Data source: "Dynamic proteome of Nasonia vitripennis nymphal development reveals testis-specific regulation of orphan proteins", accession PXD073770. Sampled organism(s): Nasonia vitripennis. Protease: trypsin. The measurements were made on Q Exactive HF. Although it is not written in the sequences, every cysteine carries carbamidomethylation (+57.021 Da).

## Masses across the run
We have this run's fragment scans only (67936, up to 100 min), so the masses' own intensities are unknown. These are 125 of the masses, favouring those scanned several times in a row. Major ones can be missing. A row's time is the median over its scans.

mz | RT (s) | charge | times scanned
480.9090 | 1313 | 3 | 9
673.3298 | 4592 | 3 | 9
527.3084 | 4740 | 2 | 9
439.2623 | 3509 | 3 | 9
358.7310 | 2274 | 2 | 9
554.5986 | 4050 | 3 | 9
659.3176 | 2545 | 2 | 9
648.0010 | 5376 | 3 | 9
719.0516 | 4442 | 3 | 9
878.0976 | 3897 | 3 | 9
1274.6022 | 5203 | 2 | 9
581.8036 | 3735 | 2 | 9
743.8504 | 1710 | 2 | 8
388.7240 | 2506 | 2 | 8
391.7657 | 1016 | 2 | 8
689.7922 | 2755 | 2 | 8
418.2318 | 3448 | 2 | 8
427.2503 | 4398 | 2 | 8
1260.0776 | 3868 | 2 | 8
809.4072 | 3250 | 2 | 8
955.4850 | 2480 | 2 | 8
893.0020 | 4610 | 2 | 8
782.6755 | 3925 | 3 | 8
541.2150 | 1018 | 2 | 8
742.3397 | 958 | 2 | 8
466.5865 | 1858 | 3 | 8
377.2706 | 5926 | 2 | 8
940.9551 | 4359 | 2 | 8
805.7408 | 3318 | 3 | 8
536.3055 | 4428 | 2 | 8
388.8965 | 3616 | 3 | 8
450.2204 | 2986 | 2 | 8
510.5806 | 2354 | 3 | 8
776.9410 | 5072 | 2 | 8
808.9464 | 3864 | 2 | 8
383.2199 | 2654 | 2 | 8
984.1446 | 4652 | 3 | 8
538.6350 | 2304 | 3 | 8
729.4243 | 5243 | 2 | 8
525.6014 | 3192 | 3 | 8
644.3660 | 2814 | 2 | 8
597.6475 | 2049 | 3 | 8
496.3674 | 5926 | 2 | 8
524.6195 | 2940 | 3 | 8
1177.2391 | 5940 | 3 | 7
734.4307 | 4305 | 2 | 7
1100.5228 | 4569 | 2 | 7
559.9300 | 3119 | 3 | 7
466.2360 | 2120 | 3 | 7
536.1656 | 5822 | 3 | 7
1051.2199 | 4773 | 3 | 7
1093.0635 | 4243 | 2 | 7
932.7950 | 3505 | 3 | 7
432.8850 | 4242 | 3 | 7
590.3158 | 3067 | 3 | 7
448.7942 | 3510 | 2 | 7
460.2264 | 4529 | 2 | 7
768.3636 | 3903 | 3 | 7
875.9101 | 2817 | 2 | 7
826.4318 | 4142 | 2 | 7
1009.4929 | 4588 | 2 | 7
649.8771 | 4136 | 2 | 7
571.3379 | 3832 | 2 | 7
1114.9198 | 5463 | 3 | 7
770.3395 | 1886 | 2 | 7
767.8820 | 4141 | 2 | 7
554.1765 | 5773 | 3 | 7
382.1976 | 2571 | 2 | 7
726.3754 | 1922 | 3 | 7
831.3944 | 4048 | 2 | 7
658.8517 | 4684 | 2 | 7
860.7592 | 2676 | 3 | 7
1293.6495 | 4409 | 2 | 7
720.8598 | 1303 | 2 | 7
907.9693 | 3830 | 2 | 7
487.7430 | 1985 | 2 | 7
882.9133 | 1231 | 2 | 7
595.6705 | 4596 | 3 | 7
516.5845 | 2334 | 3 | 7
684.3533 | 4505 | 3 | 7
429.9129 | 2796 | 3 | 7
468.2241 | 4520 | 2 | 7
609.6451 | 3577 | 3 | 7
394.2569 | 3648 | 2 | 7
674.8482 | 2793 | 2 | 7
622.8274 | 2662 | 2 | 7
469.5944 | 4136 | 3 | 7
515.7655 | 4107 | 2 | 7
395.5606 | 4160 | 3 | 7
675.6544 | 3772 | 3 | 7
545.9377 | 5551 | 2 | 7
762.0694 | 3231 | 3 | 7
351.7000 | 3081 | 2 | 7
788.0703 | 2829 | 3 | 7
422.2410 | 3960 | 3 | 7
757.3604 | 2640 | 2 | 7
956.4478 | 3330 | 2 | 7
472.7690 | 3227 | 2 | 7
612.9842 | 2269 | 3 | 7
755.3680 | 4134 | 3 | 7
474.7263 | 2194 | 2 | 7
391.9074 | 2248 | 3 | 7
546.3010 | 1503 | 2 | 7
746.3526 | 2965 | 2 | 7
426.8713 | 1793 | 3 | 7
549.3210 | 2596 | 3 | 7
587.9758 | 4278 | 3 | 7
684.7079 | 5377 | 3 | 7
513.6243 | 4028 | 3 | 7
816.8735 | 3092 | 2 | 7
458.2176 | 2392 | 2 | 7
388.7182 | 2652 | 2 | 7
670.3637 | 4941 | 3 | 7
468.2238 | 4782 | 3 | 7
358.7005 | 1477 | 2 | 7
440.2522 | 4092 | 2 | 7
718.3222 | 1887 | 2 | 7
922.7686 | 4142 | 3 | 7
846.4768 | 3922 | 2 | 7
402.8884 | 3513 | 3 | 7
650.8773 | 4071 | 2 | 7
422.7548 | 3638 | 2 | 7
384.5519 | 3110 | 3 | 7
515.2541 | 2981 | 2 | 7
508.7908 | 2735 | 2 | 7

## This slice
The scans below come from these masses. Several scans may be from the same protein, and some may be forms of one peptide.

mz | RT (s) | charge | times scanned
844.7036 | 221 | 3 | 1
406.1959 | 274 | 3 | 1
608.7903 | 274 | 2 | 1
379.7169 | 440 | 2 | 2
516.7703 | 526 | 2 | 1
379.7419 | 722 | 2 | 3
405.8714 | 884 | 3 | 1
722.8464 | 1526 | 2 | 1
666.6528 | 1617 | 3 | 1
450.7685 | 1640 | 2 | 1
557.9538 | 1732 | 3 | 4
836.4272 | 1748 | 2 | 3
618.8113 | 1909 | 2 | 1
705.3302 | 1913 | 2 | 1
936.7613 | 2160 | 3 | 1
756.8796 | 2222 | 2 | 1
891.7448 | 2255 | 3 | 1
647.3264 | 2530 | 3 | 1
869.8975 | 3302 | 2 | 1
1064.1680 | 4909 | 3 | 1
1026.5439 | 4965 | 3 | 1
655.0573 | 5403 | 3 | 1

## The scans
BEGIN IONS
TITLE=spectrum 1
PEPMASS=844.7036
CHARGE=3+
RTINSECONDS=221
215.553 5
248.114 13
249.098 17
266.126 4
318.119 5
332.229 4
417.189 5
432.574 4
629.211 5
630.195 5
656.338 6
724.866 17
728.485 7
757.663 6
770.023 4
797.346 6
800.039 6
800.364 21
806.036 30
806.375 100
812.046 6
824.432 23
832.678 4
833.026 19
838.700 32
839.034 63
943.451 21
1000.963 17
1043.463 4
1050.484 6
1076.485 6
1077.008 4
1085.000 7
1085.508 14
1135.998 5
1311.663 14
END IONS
Assignments: nothing assigned
Proposed sequence: no reliable match

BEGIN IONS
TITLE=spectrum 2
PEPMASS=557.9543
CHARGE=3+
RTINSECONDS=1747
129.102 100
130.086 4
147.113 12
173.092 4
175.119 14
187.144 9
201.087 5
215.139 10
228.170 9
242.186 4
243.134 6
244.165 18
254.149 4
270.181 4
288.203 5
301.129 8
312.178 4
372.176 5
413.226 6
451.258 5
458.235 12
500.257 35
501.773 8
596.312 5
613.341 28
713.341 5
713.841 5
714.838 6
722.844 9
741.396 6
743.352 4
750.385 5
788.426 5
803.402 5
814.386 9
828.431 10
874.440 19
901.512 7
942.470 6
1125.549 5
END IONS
Assignments: 500.257 is y4, 613.341 is y5, 175.119 is y1, 828.431 is y7, 722.844 is y12^2, 228.170 is b2, 741.396 is y6, 413.226 is y3, 942.470 is y8, 596.312 is y5-17, 713.841 is y12-18^2, 372.176 is IEE internal, 312.178 is y2
Proposed sequence: VKIEEMNSQLSTHR
Chance of being right: 99%

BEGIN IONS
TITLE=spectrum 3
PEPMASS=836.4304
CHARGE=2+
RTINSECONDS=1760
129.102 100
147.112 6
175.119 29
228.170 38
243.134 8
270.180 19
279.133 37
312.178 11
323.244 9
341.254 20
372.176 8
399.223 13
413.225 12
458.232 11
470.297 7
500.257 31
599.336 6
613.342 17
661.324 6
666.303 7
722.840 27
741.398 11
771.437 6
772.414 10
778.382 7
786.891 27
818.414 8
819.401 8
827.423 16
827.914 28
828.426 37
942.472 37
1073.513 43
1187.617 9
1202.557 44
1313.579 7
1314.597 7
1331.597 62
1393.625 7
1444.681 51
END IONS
Same neutral mass as scan 2, at another charge and at about the same time. Recurring here: that scan's y2, y3, y4, y5, y6, y7, y8 and y12^2.
Assignments: 1331.597 is y11, 1444.681 is y12, 1202.557 is y10, 1073.513 is y9, 228.170 is b2, 828.426 is y7, 942.472 is y8, 500.257 is y4, 175.119 is y1, 827.914 is prec-17^2, 786.891 is y13^2, 722.840 is y12^2, 341.254 is b3, 613.342 is y5, 827.423 is prec-18^2, 413.225 is y3, 312.178 is y2, 741.398 is y6, 323.244 is b3-18, 372.176 is IEE internal, 243.134 is IE internal, 470.297 is b4, 666.303 is y11^2, 778.382 is y13-17^2, 1313.579 is y11-18, 599.336 is b5
Proposed sequence: VKIEEMNSQLSTHR
Chance of being right: 99%

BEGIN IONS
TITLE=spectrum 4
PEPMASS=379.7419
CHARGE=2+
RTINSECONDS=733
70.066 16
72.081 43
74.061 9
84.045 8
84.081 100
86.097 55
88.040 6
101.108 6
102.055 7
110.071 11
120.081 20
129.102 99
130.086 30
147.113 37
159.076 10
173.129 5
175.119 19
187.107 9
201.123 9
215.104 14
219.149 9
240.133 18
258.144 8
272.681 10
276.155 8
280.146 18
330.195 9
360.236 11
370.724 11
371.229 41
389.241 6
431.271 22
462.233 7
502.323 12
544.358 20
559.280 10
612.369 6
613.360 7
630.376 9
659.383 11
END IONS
Assignments: 84.081 is K-17 immonium, 129.102 is y1-18, 86.097 is L/I immonium, 371.229 is prec-17^2, 147.113 is y1, 130.086 is y1-17, 258.144 is y2-18, 276.155 is y2, 84.045 is E-18 immonium, 102.055 is E immonium, 389.241 is y3, 612.369 is b6, 101.108 is K immonium
Proposed sequence: AIGKIEK
Chance of being right: 90%

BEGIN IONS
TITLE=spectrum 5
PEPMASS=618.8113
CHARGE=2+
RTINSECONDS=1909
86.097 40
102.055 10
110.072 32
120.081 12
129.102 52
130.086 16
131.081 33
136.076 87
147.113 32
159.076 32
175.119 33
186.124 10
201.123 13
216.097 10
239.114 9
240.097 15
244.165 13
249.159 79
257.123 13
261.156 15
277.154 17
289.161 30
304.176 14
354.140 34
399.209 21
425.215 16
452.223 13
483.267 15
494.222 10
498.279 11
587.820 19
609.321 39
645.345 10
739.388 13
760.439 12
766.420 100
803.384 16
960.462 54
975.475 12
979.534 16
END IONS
Assignments: 129.102 is y1-18, 147.113 is y1, 130.086 is y1-17, 261.156 is y2, 304.176 is b2, 975.475 is b8, 120.081 is F immonium, 498.279 is b4, 645.345 is b5, 102.055 is E immonium
Proposed sequence: RFPPFSNENK at M+1
Chance of being right: 80%

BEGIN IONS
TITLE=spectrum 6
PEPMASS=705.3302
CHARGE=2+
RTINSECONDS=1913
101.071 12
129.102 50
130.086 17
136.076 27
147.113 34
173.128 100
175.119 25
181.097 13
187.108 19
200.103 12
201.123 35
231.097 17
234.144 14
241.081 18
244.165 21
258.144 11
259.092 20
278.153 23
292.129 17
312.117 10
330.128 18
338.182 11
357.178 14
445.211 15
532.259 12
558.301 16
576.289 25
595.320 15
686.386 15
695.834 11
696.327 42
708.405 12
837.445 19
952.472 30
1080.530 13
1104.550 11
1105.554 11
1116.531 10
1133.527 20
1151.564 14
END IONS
Assignments: 696.327 is prec-18^2, 952.472 is y7, 136.076 is Y immonium, 576.289 is y9^2, 175.119 is y1, 259.092 is b2, 837.445 is y6, 330.128 is b3, 241.081 is b2-18, 231.097 is a2, 595.320 is y4, 1151.564 is y9, 1080.530 is y8, 532.259 is y8-17^2, 708.405 is y5, 101.071 is Q immonium, 338.182 is y2, 312.117 is b3-18
Proposed sequence: EEAQDEIEKYR
Chance of being right: 99%

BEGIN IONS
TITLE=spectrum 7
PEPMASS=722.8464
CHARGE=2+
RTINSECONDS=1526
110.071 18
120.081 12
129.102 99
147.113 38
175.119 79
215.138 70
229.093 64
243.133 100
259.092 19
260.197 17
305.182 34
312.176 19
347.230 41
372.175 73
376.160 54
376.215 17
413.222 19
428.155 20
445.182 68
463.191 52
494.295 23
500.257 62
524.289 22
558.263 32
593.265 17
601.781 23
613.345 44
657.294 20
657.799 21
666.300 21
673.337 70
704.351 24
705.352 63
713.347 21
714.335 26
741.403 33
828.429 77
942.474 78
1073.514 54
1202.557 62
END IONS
Compared with scan 2, the neutral mass is about 227.16 Da lighter. Recurring here: scan 2's y1, y2, y3, y4, y5, y6, y7 and y8.
Assignments: 243.133 is b2, 175.119 is y1, 942.474 is y8, 828.429 is y7, 372.175 is b3, 215.138 is a2, 1202.557 is y10, 500.257 is y4, 1073.514 is y9, 613.345 is y5, 741.403 is y6, 714.335 is prec-17^2, 601.781 is y10^2, 666.300 is y11^2, 657.799 is y11-18^2 M+1, 657.294 is y11-18^2, 312.176 is y2, 413.222 is y3, 259.092 is EE internal, 110.071 is H immonium, 593.265 is y10-17^2
Proposed sequence: IEEMNSQLSTHR
Chance of being right: 99%

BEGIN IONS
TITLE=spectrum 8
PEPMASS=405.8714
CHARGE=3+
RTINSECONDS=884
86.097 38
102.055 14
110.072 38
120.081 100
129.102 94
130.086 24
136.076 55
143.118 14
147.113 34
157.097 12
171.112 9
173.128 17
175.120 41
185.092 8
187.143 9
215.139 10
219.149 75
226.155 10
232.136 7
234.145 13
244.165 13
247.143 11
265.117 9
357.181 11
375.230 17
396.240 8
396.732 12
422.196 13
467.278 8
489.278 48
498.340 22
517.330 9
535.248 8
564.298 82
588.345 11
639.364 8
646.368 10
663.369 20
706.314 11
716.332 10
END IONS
Assignments: 129.102 is y1-18, 136.076 is Y immonium, 110.072 is H immonium, 86.097 is L/I immonium, 147.113 is y1, 130.086 is y1-17, 102.055 is E immonium, 244.165 is y2, 716.332 is y6, 226.155 is y2-18, 185.092 is b3-18^2, 535.248 is b9^2
Proposed sequence: KEEIGDHYPK
Chance of being right: 60%

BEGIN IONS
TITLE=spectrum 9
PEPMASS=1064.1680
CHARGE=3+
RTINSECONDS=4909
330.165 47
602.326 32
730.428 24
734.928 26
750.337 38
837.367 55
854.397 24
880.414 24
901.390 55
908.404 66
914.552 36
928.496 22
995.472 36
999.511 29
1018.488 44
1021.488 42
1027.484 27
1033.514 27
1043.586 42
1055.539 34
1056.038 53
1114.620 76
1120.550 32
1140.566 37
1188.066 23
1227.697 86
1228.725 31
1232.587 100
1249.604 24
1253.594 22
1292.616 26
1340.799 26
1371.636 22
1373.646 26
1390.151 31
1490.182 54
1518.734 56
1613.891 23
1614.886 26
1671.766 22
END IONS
Assignments: 908.404 is y10, 1518.734 is y16, 837.367 is y9, 330.165 is TDL internal, 1021.488 is y11, 750.337 is y8, 1140.566 is b10, 1027.484 is b9, 1292.616 is b24^2, 880.414 is b8, 1249.604 is y13, 1371.636 is b12, 1671.766 is b14
Proposed sequence: LQGHESEVFICAWNPATDLLASGSGDSTAR at M+1
Chance of being right: 85%

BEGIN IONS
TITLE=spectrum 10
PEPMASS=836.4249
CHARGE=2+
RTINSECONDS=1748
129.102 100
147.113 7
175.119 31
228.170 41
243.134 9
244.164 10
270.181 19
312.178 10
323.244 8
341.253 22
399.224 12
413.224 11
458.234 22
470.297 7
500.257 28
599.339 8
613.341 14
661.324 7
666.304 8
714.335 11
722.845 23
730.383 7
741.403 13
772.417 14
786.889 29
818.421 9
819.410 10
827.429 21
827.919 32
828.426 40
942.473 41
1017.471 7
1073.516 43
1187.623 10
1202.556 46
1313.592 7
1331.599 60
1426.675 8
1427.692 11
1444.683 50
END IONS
The same neutral mass as scan 2, at another charge and at about the same time. Recurring here: scan 2's y2, y3, y4, y5, y6, y7, y8 and y12^2.
Assignments: 1331.599 is y11, 1444.683 is y12, 1202.556 is y10, 1073.516 is y9, 942.473 is y8, 228.170 is b2, 828.426 is y7, 827.919 is prec-17^2, 175.119 is y1, 786.889 is y13^2, 500.257 is y4, 722.845 is y12^2, 341.253 is b3, 827.429 is prec-18^2, 613.341 is y5, 741.403 is y6, 714.335 is y12-17^2, 413.224 is y3, 312.178 is y2, 243.134 is IE internal, 1426.675 is y12-18, 666.304 is y11^2, 323.244 is b3-18, 599.339 is b5, 730.383 is b6, 470.297 is b4, 1313.592 is y11-18
Proposed sequence: VKIEEMNSQLSTHR
Chance of being right: 99%

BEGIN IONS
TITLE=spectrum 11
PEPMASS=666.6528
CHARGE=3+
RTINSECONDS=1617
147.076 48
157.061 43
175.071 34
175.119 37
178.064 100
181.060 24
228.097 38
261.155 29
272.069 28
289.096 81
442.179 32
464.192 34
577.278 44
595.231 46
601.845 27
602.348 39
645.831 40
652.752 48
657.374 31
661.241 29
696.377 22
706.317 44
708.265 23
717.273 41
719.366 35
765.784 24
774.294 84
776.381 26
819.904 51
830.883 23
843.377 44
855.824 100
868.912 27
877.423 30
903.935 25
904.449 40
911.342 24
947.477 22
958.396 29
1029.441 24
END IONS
Assignments: 819.904 is y14^2, 147.076 is a2, 157.061 is b2-18, 645.831 is y11^2, 228.097 is b3-18, 719.366 is y12^2, 175.071 is b2, 261.155 is y2, 776.381 is y13^2, 903.935 is y16-17^2, 696.377 is y6, 947.477 is y8
Proposed sequence: SSANSNFTELNHHNALNK
Chance of being right: 90%

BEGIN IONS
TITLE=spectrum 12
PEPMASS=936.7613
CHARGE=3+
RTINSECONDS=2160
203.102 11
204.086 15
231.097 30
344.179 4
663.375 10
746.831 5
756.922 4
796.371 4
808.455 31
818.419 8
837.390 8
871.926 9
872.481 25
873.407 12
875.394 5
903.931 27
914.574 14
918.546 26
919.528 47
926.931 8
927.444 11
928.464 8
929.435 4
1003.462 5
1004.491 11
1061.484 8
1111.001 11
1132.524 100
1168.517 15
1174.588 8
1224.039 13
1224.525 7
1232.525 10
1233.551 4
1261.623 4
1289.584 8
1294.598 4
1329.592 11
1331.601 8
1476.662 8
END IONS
Assignments: 231.097 is b2, 1168.517 is y22^2, 1224.039 is y23-17^2, 1111.001 is y21^2, 203.102 is a2, 1232.525 is y23^2, 837.390 is y16-17^2, 1061.484 is y10, 1003.462 is y19^2, 875.394 is y8, 746.831 is y14^2, 344.179 is b3, 796.371 is y15^2
Proposed sequence: TEIQDTNGEEVVTSNESVGNNDKGDR at M+1
Chance of being right: 90%

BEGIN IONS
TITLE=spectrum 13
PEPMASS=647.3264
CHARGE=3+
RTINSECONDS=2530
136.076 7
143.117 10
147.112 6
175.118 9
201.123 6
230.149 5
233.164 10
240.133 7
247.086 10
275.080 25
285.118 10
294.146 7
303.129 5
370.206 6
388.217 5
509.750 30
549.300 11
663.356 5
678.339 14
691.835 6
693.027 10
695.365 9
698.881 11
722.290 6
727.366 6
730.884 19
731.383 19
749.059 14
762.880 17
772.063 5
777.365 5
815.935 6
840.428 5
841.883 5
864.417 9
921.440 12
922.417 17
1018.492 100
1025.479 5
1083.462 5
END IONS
Assignments: 731.383 is y13-64^2 M+1, 730.884 is y13-64^2, 762.880 is y13^2, 285.118 is b4-18, 695.365 is y12-64^2, 727.366 is y12^2, 147.112 is y1, 303.129 is b4
Proposed sequence: SGTGIAAM(ox)SVMRPELIM(diox)K
Chance of being right: 15%
Could also be: SGTGIAAMSVM(ox)RPELIM(diox)K 15%; SGTGIAAM(ox)SVM(diox)RPELIMK 10%
The peaks do not settle the modification site.

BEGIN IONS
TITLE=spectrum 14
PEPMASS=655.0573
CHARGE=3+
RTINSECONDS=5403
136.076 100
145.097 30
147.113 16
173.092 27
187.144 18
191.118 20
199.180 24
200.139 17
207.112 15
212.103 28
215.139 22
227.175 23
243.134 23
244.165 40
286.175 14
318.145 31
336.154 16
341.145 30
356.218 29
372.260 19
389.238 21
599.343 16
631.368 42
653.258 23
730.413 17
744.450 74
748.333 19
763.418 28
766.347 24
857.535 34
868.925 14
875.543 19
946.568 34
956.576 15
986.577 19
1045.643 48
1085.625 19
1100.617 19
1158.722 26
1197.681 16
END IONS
Assignments: 136.076 is Y immonium, 1045.643 is y9, 244.165 is y2, 946.568 is y8, 318.145 is b3-18, 145.097 is a2, 173.092 is b2, 1158.722 is y10, 875.543 is y7, 372.260 is y3, 336.154 is b3, 147.113 is y1, 286.175 is ATI internal
Proposed sequence: ATYATIALIVAYNLLKPK
Chance of being right: 99%

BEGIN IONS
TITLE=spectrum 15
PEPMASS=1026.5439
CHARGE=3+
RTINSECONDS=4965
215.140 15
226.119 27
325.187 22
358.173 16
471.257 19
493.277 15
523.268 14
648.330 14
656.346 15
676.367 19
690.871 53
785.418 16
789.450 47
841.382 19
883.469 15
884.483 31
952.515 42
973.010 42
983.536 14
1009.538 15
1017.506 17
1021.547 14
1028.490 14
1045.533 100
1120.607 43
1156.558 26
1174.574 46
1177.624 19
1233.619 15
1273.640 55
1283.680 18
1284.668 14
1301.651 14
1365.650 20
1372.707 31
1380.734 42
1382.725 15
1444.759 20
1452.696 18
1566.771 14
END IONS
Assignments: nothing assigned
Proposed sequence: unknown

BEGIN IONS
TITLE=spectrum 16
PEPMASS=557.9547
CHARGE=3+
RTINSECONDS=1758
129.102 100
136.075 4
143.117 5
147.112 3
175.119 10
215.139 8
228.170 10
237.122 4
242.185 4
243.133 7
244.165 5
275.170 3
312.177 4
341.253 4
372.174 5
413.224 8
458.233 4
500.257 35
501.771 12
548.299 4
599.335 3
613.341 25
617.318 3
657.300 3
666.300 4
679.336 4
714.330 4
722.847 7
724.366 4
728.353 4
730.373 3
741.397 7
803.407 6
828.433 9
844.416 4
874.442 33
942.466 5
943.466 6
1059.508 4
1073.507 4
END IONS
The same precursor as scan 2 and at about the same time. The peaks in common include that scan's y2, y3, y4, y5, y6, y7, y8 and y12^2.
Assignments: 500.257 is y4, 613.341 is y5, 175.119 is y1, 228.170 is b2, 828.433 is y7, 215.139 is IE-28 internal, 413.224 is y3, 243.133 is IE internal, 722.847 is y12^2, 741.397 is y6, 943.466 is y8 M+1, 942.466 is y8, 372.174 is IEE internal, 242.185 is KI internal, 724.366 is y6-17, 1059.508 is b9, 666.300 is y11^2, 312.177 is y2, 714.330 is y12-17^2, 844.416 is b7, 1073.507 is y9, 341.253 is b3, 657.300 is y11-18^2, 599.335 is b5, 730.373 is b6
Proposed sequence: VKIEEMNSQLSTHR
Chance of being right: 98%

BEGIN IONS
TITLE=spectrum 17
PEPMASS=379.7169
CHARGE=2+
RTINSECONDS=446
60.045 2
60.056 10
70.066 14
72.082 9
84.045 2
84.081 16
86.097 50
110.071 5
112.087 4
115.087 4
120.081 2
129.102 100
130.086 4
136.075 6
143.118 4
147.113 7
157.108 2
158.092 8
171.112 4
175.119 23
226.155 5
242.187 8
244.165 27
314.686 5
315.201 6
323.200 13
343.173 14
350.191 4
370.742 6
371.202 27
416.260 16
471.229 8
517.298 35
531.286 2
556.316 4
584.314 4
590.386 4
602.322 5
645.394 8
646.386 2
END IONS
Assignments: 86.097 is L/I immonium, 371.202 is prec-17^2, 175.119 is y1, 416.260 is y4, 343.173 is b3, 471.229 is b5, 158.092 is y1-17, 602.322 is y6, 556.316 is a6, 112.087 is R-17 immonium, 584.314 is b6, 531.286 is y5, 157.108 is y1-18
Proposed sequence: RADAGLR
Chance of being right: 99%

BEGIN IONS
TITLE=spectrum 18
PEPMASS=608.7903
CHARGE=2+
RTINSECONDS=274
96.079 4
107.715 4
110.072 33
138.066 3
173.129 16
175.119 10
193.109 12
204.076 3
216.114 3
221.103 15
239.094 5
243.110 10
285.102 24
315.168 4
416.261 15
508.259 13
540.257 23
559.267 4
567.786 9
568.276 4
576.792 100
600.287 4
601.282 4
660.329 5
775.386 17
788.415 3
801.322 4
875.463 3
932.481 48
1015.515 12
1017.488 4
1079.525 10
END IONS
Assignments: 576.792 is prec-64^2, 932.481 is y9, 110.072 is H immonium, 285.102 is b2, 540.257 is y10^2, 416.261 is y4, 221.103 is b2-64, 508.259 is y10-64^2, 1015.515 is y10-64, 1079.525 is y10, 175.119 is y1, 660.329 is y6, 801.322 is b7, 600.287 is prec-17^2, 788.415 is y7, 875.463 is y8
Proposed sequence: HM(ox)GSKEDVAAR
Chance of being right: 99%

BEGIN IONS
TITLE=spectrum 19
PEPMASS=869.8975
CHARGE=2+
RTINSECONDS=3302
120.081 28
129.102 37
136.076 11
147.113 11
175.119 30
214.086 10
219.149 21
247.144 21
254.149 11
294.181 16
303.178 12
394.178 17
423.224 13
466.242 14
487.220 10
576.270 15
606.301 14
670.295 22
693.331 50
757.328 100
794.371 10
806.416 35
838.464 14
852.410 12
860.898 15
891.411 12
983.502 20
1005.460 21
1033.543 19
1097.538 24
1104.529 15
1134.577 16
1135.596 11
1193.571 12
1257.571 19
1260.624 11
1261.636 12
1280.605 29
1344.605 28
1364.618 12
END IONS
Assignments: 175.119 is y1, 120.081 is F immonium, 1005.460 is y9, 860.898 is prec-18^2, 1104.529 is y10, 1364.618 is y12, 891.411 is y8, 487.220 is b4-17
Proposed sequence: QFVEMVNGTDSEINR
Chance of being right: 80%

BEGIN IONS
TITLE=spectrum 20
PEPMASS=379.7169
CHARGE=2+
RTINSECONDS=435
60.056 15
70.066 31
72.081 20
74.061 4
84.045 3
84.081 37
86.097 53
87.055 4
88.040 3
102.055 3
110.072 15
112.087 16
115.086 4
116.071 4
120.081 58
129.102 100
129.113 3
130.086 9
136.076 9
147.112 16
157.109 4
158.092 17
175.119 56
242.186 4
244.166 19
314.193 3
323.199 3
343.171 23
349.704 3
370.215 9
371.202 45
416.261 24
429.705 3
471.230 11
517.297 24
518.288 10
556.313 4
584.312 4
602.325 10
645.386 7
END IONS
Same precursor as scan 17 and at about the same time. The peaks in common include scan 17's b3, b5, b6, y1, y4 and y6.
Assignments: 175.119 is y1, 86.097 is L/I immonium, 371.202 is prec-17^2, 416.261 is y4, 343.171 is b3, 158.092 is y1-17, 112.087 is R-17 immonium, 471.230 is b5, 602.325 is y6, 584.312 is b6, 157.109 is y1-18, 129.113 is a1, 88.040 is D immonium
Proposed sequence: RADAGLR
Chance of being right: 95%

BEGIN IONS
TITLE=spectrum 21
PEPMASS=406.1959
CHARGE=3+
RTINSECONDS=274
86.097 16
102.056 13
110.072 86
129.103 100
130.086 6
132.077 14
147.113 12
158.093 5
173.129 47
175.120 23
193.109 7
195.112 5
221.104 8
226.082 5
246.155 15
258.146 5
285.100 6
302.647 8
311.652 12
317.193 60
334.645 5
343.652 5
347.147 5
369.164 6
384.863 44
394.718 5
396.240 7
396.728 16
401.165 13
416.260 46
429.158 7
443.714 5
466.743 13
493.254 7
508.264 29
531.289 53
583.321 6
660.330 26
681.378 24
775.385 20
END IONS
Same neutral mass as scan 18, at another charge and at about the same time. Shared peaks include that scan's b2, y1, y4 and y6.
Assignments: 110.072 is H immonium, 317.193 is y3, 531.289 is y5, 416.260 is y4, 384.863 is prec-64^3, 660.330 is y6, 175.120 is y1, 246.155 is y2, 466.743 is y9^2, 102.056 is E immonium, 401.165 is b7^2, 221.104 is b2-64, 493.254 is b5-64, 429.158 is b4, 285.100 is b2, 394.718 is y7^2, 334.645 is b6-18^2, 158.093 is y1-17, 343.652 is b6^2, 258.146 is KE internal
Proposed sequence: HM(ox)GSKEDVAAR
Chance of being right: 99%

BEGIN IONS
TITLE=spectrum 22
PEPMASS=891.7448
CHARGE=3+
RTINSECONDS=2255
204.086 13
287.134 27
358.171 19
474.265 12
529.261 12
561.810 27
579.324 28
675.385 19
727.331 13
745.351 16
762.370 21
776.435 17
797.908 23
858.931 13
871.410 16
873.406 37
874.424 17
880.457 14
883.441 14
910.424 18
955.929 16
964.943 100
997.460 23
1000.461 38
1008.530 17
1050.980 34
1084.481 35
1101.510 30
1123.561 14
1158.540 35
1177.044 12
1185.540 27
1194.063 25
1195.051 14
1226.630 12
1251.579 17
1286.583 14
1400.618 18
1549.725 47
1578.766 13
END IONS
Assignments: 964.943 is y18^2, 1000.461 is y19^2, 873.406 is b18-18^2, 1084.481 is y10, 1158.540 is y22^2, 1050.980 is y20^2, 1101.510 is y21^2, 579.324 is y5, 287.134 is b3, 1185.540 is y11, 1194.063 is y23^2, 997.460 is y9, 358.171 is b4, 1400.618 is y13, 910.424 is y8, 955.929 is y18-18^2, 745.351 is b8, 1286.583 is y12, 727.331 is b8-18, 529.261 is PTSDK internal
Proposed sequence: TANANTTAPTSDKNTTSSSEDSLFGR
Chance of being right: 99%

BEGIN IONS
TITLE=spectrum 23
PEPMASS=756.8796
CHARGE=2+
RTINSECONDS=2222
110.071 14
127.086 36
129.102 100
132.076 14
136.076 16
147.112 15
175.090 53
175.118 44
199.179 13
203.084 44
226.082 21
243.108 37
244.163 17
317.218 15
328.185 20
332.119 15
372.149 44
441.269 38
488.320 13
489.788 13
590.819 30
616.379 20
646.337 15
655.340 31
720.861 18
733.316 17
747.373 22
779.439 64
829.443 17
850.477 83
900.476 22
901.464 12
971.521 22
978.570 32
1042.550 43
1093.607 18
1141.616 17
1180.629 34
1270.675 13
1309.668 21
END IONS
Assignments: 129.102 is y1-18, 372.149 is b3, 1042.550 is y11, 243.108 is b2, 971.521 is y10, 900.476 is y9, 226.082 is b2-17, 829.443 is y8, 1141.616 is y12, 244.163 is y2, 147.112 is y1, 1270.675 is y13
Proposed sequence: NQEVAAAASAVEQPK
Chance of being right: 90%
Another precursor seems to contribute: AMESDKAYQTVLR (2+, m/z 756.38): 175.118 is y1, 203.084 is b2, 488.320 is y4, 616.379 is y5, 733.316 is b7, 779.439 is y6, 850.477 is y7, 978.570 is y8, 1180.629 is y10, 1309.668 is y11

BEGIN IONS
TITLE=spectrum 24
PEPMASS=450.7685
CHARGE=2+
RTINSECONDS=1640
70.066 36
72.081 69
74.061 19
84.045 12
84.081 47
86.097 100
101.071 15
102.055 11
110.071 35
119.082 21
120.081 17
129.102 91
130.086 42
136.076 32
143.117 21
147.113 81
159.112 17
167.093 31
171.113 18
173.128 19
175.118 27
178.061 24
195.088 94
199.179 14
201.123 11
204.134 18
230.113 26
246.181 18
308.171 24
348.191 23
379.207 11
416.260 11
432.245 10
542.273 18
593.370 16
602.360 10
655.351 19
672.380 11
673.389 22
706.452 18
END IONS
Assignments: 86.097 is L/I immonium, 195.088 is b2, 129.102 is y1-18, 147.113 is y1, 72.081 is V immonium, 84.081 is K-17 immonium, 130.086 is y1-17, 110.071 is H immonium, 136.076 is Y immonium, 167.093 is a2, 308.171 is b3, 348.191 is IAY internal, 655.351 is b6, 542.273 is b5, 246.181 is y2, 706.452 is y6, 593.370 is y5, 379.207 is b4
Proposed sequence: GHIAYLVK
Chance of being right: 99%

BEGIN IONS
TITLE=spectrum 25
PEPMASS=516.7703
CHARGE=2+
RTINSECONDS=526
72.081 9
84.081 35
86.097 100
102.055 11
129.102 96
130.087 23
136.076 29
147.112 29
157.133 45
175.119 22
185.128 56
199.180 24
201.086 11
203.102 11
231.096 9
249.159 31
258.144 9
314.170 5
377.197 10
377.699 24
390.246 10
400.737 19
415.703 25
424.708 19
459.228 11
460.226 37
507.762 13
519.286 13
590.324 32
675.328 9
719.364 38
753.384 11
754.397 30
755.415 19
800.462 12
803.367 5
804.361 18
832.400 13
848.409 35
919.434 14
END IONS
Assignments: 86.097 is L/I immonium, 185.128 is b2, 157.133 is a2, 719.364 is y6, 460.226 is y8^2, 84.081 is K-17 immonium, 848.409 is y7, 590.324 is y5, 415.703 is y7-18^2, 175.119 is y1, 424.708 is y7^2, 519.286 is y4, 507.762 is prec-18^2, 102.055 is E immonium, 201.086 is AE internal, 390.246 is y3, 314.170 is b3
Proposed sequence: LAEEAESKR
Chance of being right: 99%

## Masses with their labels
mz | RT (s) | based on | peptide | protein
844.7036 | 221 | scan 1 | unknown | -
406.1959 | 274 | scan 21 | HM(ox)GSKEDVAAR | V-type proton ATPase subunit G (A0A7M7HH86)
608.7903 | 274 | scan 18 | HM(ox)GSKEDVAAR | V-type proton ATPase subunit G (A0A7M7HH86)
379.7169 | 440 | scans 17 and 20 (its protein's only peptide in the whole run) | RADAGLR | Protein sprouty (A0A7M7Q9F8) (rests on one peptide)
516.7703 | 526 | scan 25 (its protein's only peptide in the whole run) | LAEEAESKR | Uncharacterized protein (A0A7M7PXP3) (rests on one peptide)
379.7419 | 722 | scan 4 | AIGKIEK | F-actin monooxygenase (A0A7M7Q9C8)
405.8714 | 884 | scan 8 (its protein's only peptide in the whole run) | KEEIGDHYPK (uncertain) | Uncharacterized protein (A0A7M7HCD3), if the peptide is right (rests on one peptide)
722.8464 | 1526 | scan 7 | IEEMNSQLSTHR | V-type proton ATPase subunit G (A0A7M7HH86)
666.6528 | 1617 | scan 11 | SSANSNFTELNHHNALNK | Ran-binding protein 9 (A0A7M7Q309)
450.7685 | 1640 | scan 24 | GHIAYLVK | PID domain-containing protein (A0A7M7GBF6)
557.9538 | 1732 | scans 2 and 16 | VKIEEMNSQLSTHR | V-type proton ATPase subunit G (A0A7M7HH86)
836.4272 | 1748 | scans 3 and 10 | VKIEEMNSQLSTHR | V-type proton ATPase subunit G (A0A7M7HH86)
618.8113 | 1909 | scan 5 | RFPPFSNENK at M+1 (uncertain) | Calreticulin (A0A7M6UNP1), if the peptide is right
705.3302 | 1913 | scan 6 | EEAQDEIEKYR | V-type proton ATPase subunit G (A0A7M7HH86)
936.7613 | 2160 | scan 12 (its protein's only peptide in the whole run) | TEIQDTNGEEVVTSNESVGNNDKGDR at M+1 | F-box-like/WD repeat-containing protein TBL1XR1 (A0A7M7GEI2) (rests on one peptide)
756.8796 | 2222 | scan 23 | NQEVAAAASAVEQPK | F-actin monooxygenase (A0A7M7Q9C8)
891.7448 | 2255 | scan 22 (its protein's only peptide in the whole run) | TANANTTAPTSDKNTTSSSEDSLFGR | BTB domain-containing protein (A0A7M7Q8P1) (rests on one peptide)
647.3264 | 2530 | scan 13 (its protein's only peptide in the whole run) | SGTGIAAM(ox)SVMRPELIM(diox)K (only a guess) | V-type proton ATPase proteolipid subunit (A0A7M7LIV9), if the peptide is right (rests on one peptide)
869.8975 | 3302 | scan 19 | QFVEMVNGTDSEINR (uncertain) | Ran-binding protein 9 (A0A7M7Q309), if the peptide is right
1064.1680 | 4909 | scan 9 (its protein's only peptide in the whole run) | LQGHESEVFICAWNPATDLLASGSGDSTAR at M+1 | F-box-like/WD repeat-containing protein TBL1XR1 (A0A7M7GEI2) (rests on one peptide)
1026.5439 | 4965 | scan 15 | unknown | -
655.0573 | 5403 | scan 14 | ATYATIALIVAYNLLKPK | Up-regulated during skeletal muscle growth protein 5 (A0A7M7G505)

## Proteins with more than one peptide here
- Scans 2, 3, 6, 7, 10, 16, 18 and 21: 4 peptides of V-type proton ATPase subunit G (100119565, A0A7M7HH86). These scans cover residues 38-48, 62-72 and 79-92 of its 119 residues.
- Scans 4 and 23: 2 peptides of F-actin monooxygenase (A0A7M7Q9C8). These scans cover residues 852-858 and 952-966 of its 2811 residues.
- Scans 9 and 12: 2 peptides of F-box-like/WD repeat-containing protein TBL1XR1 (100113703, A0A7M7GEI2). These scans cover residues 106-131 and 161-190 of its 510 residues.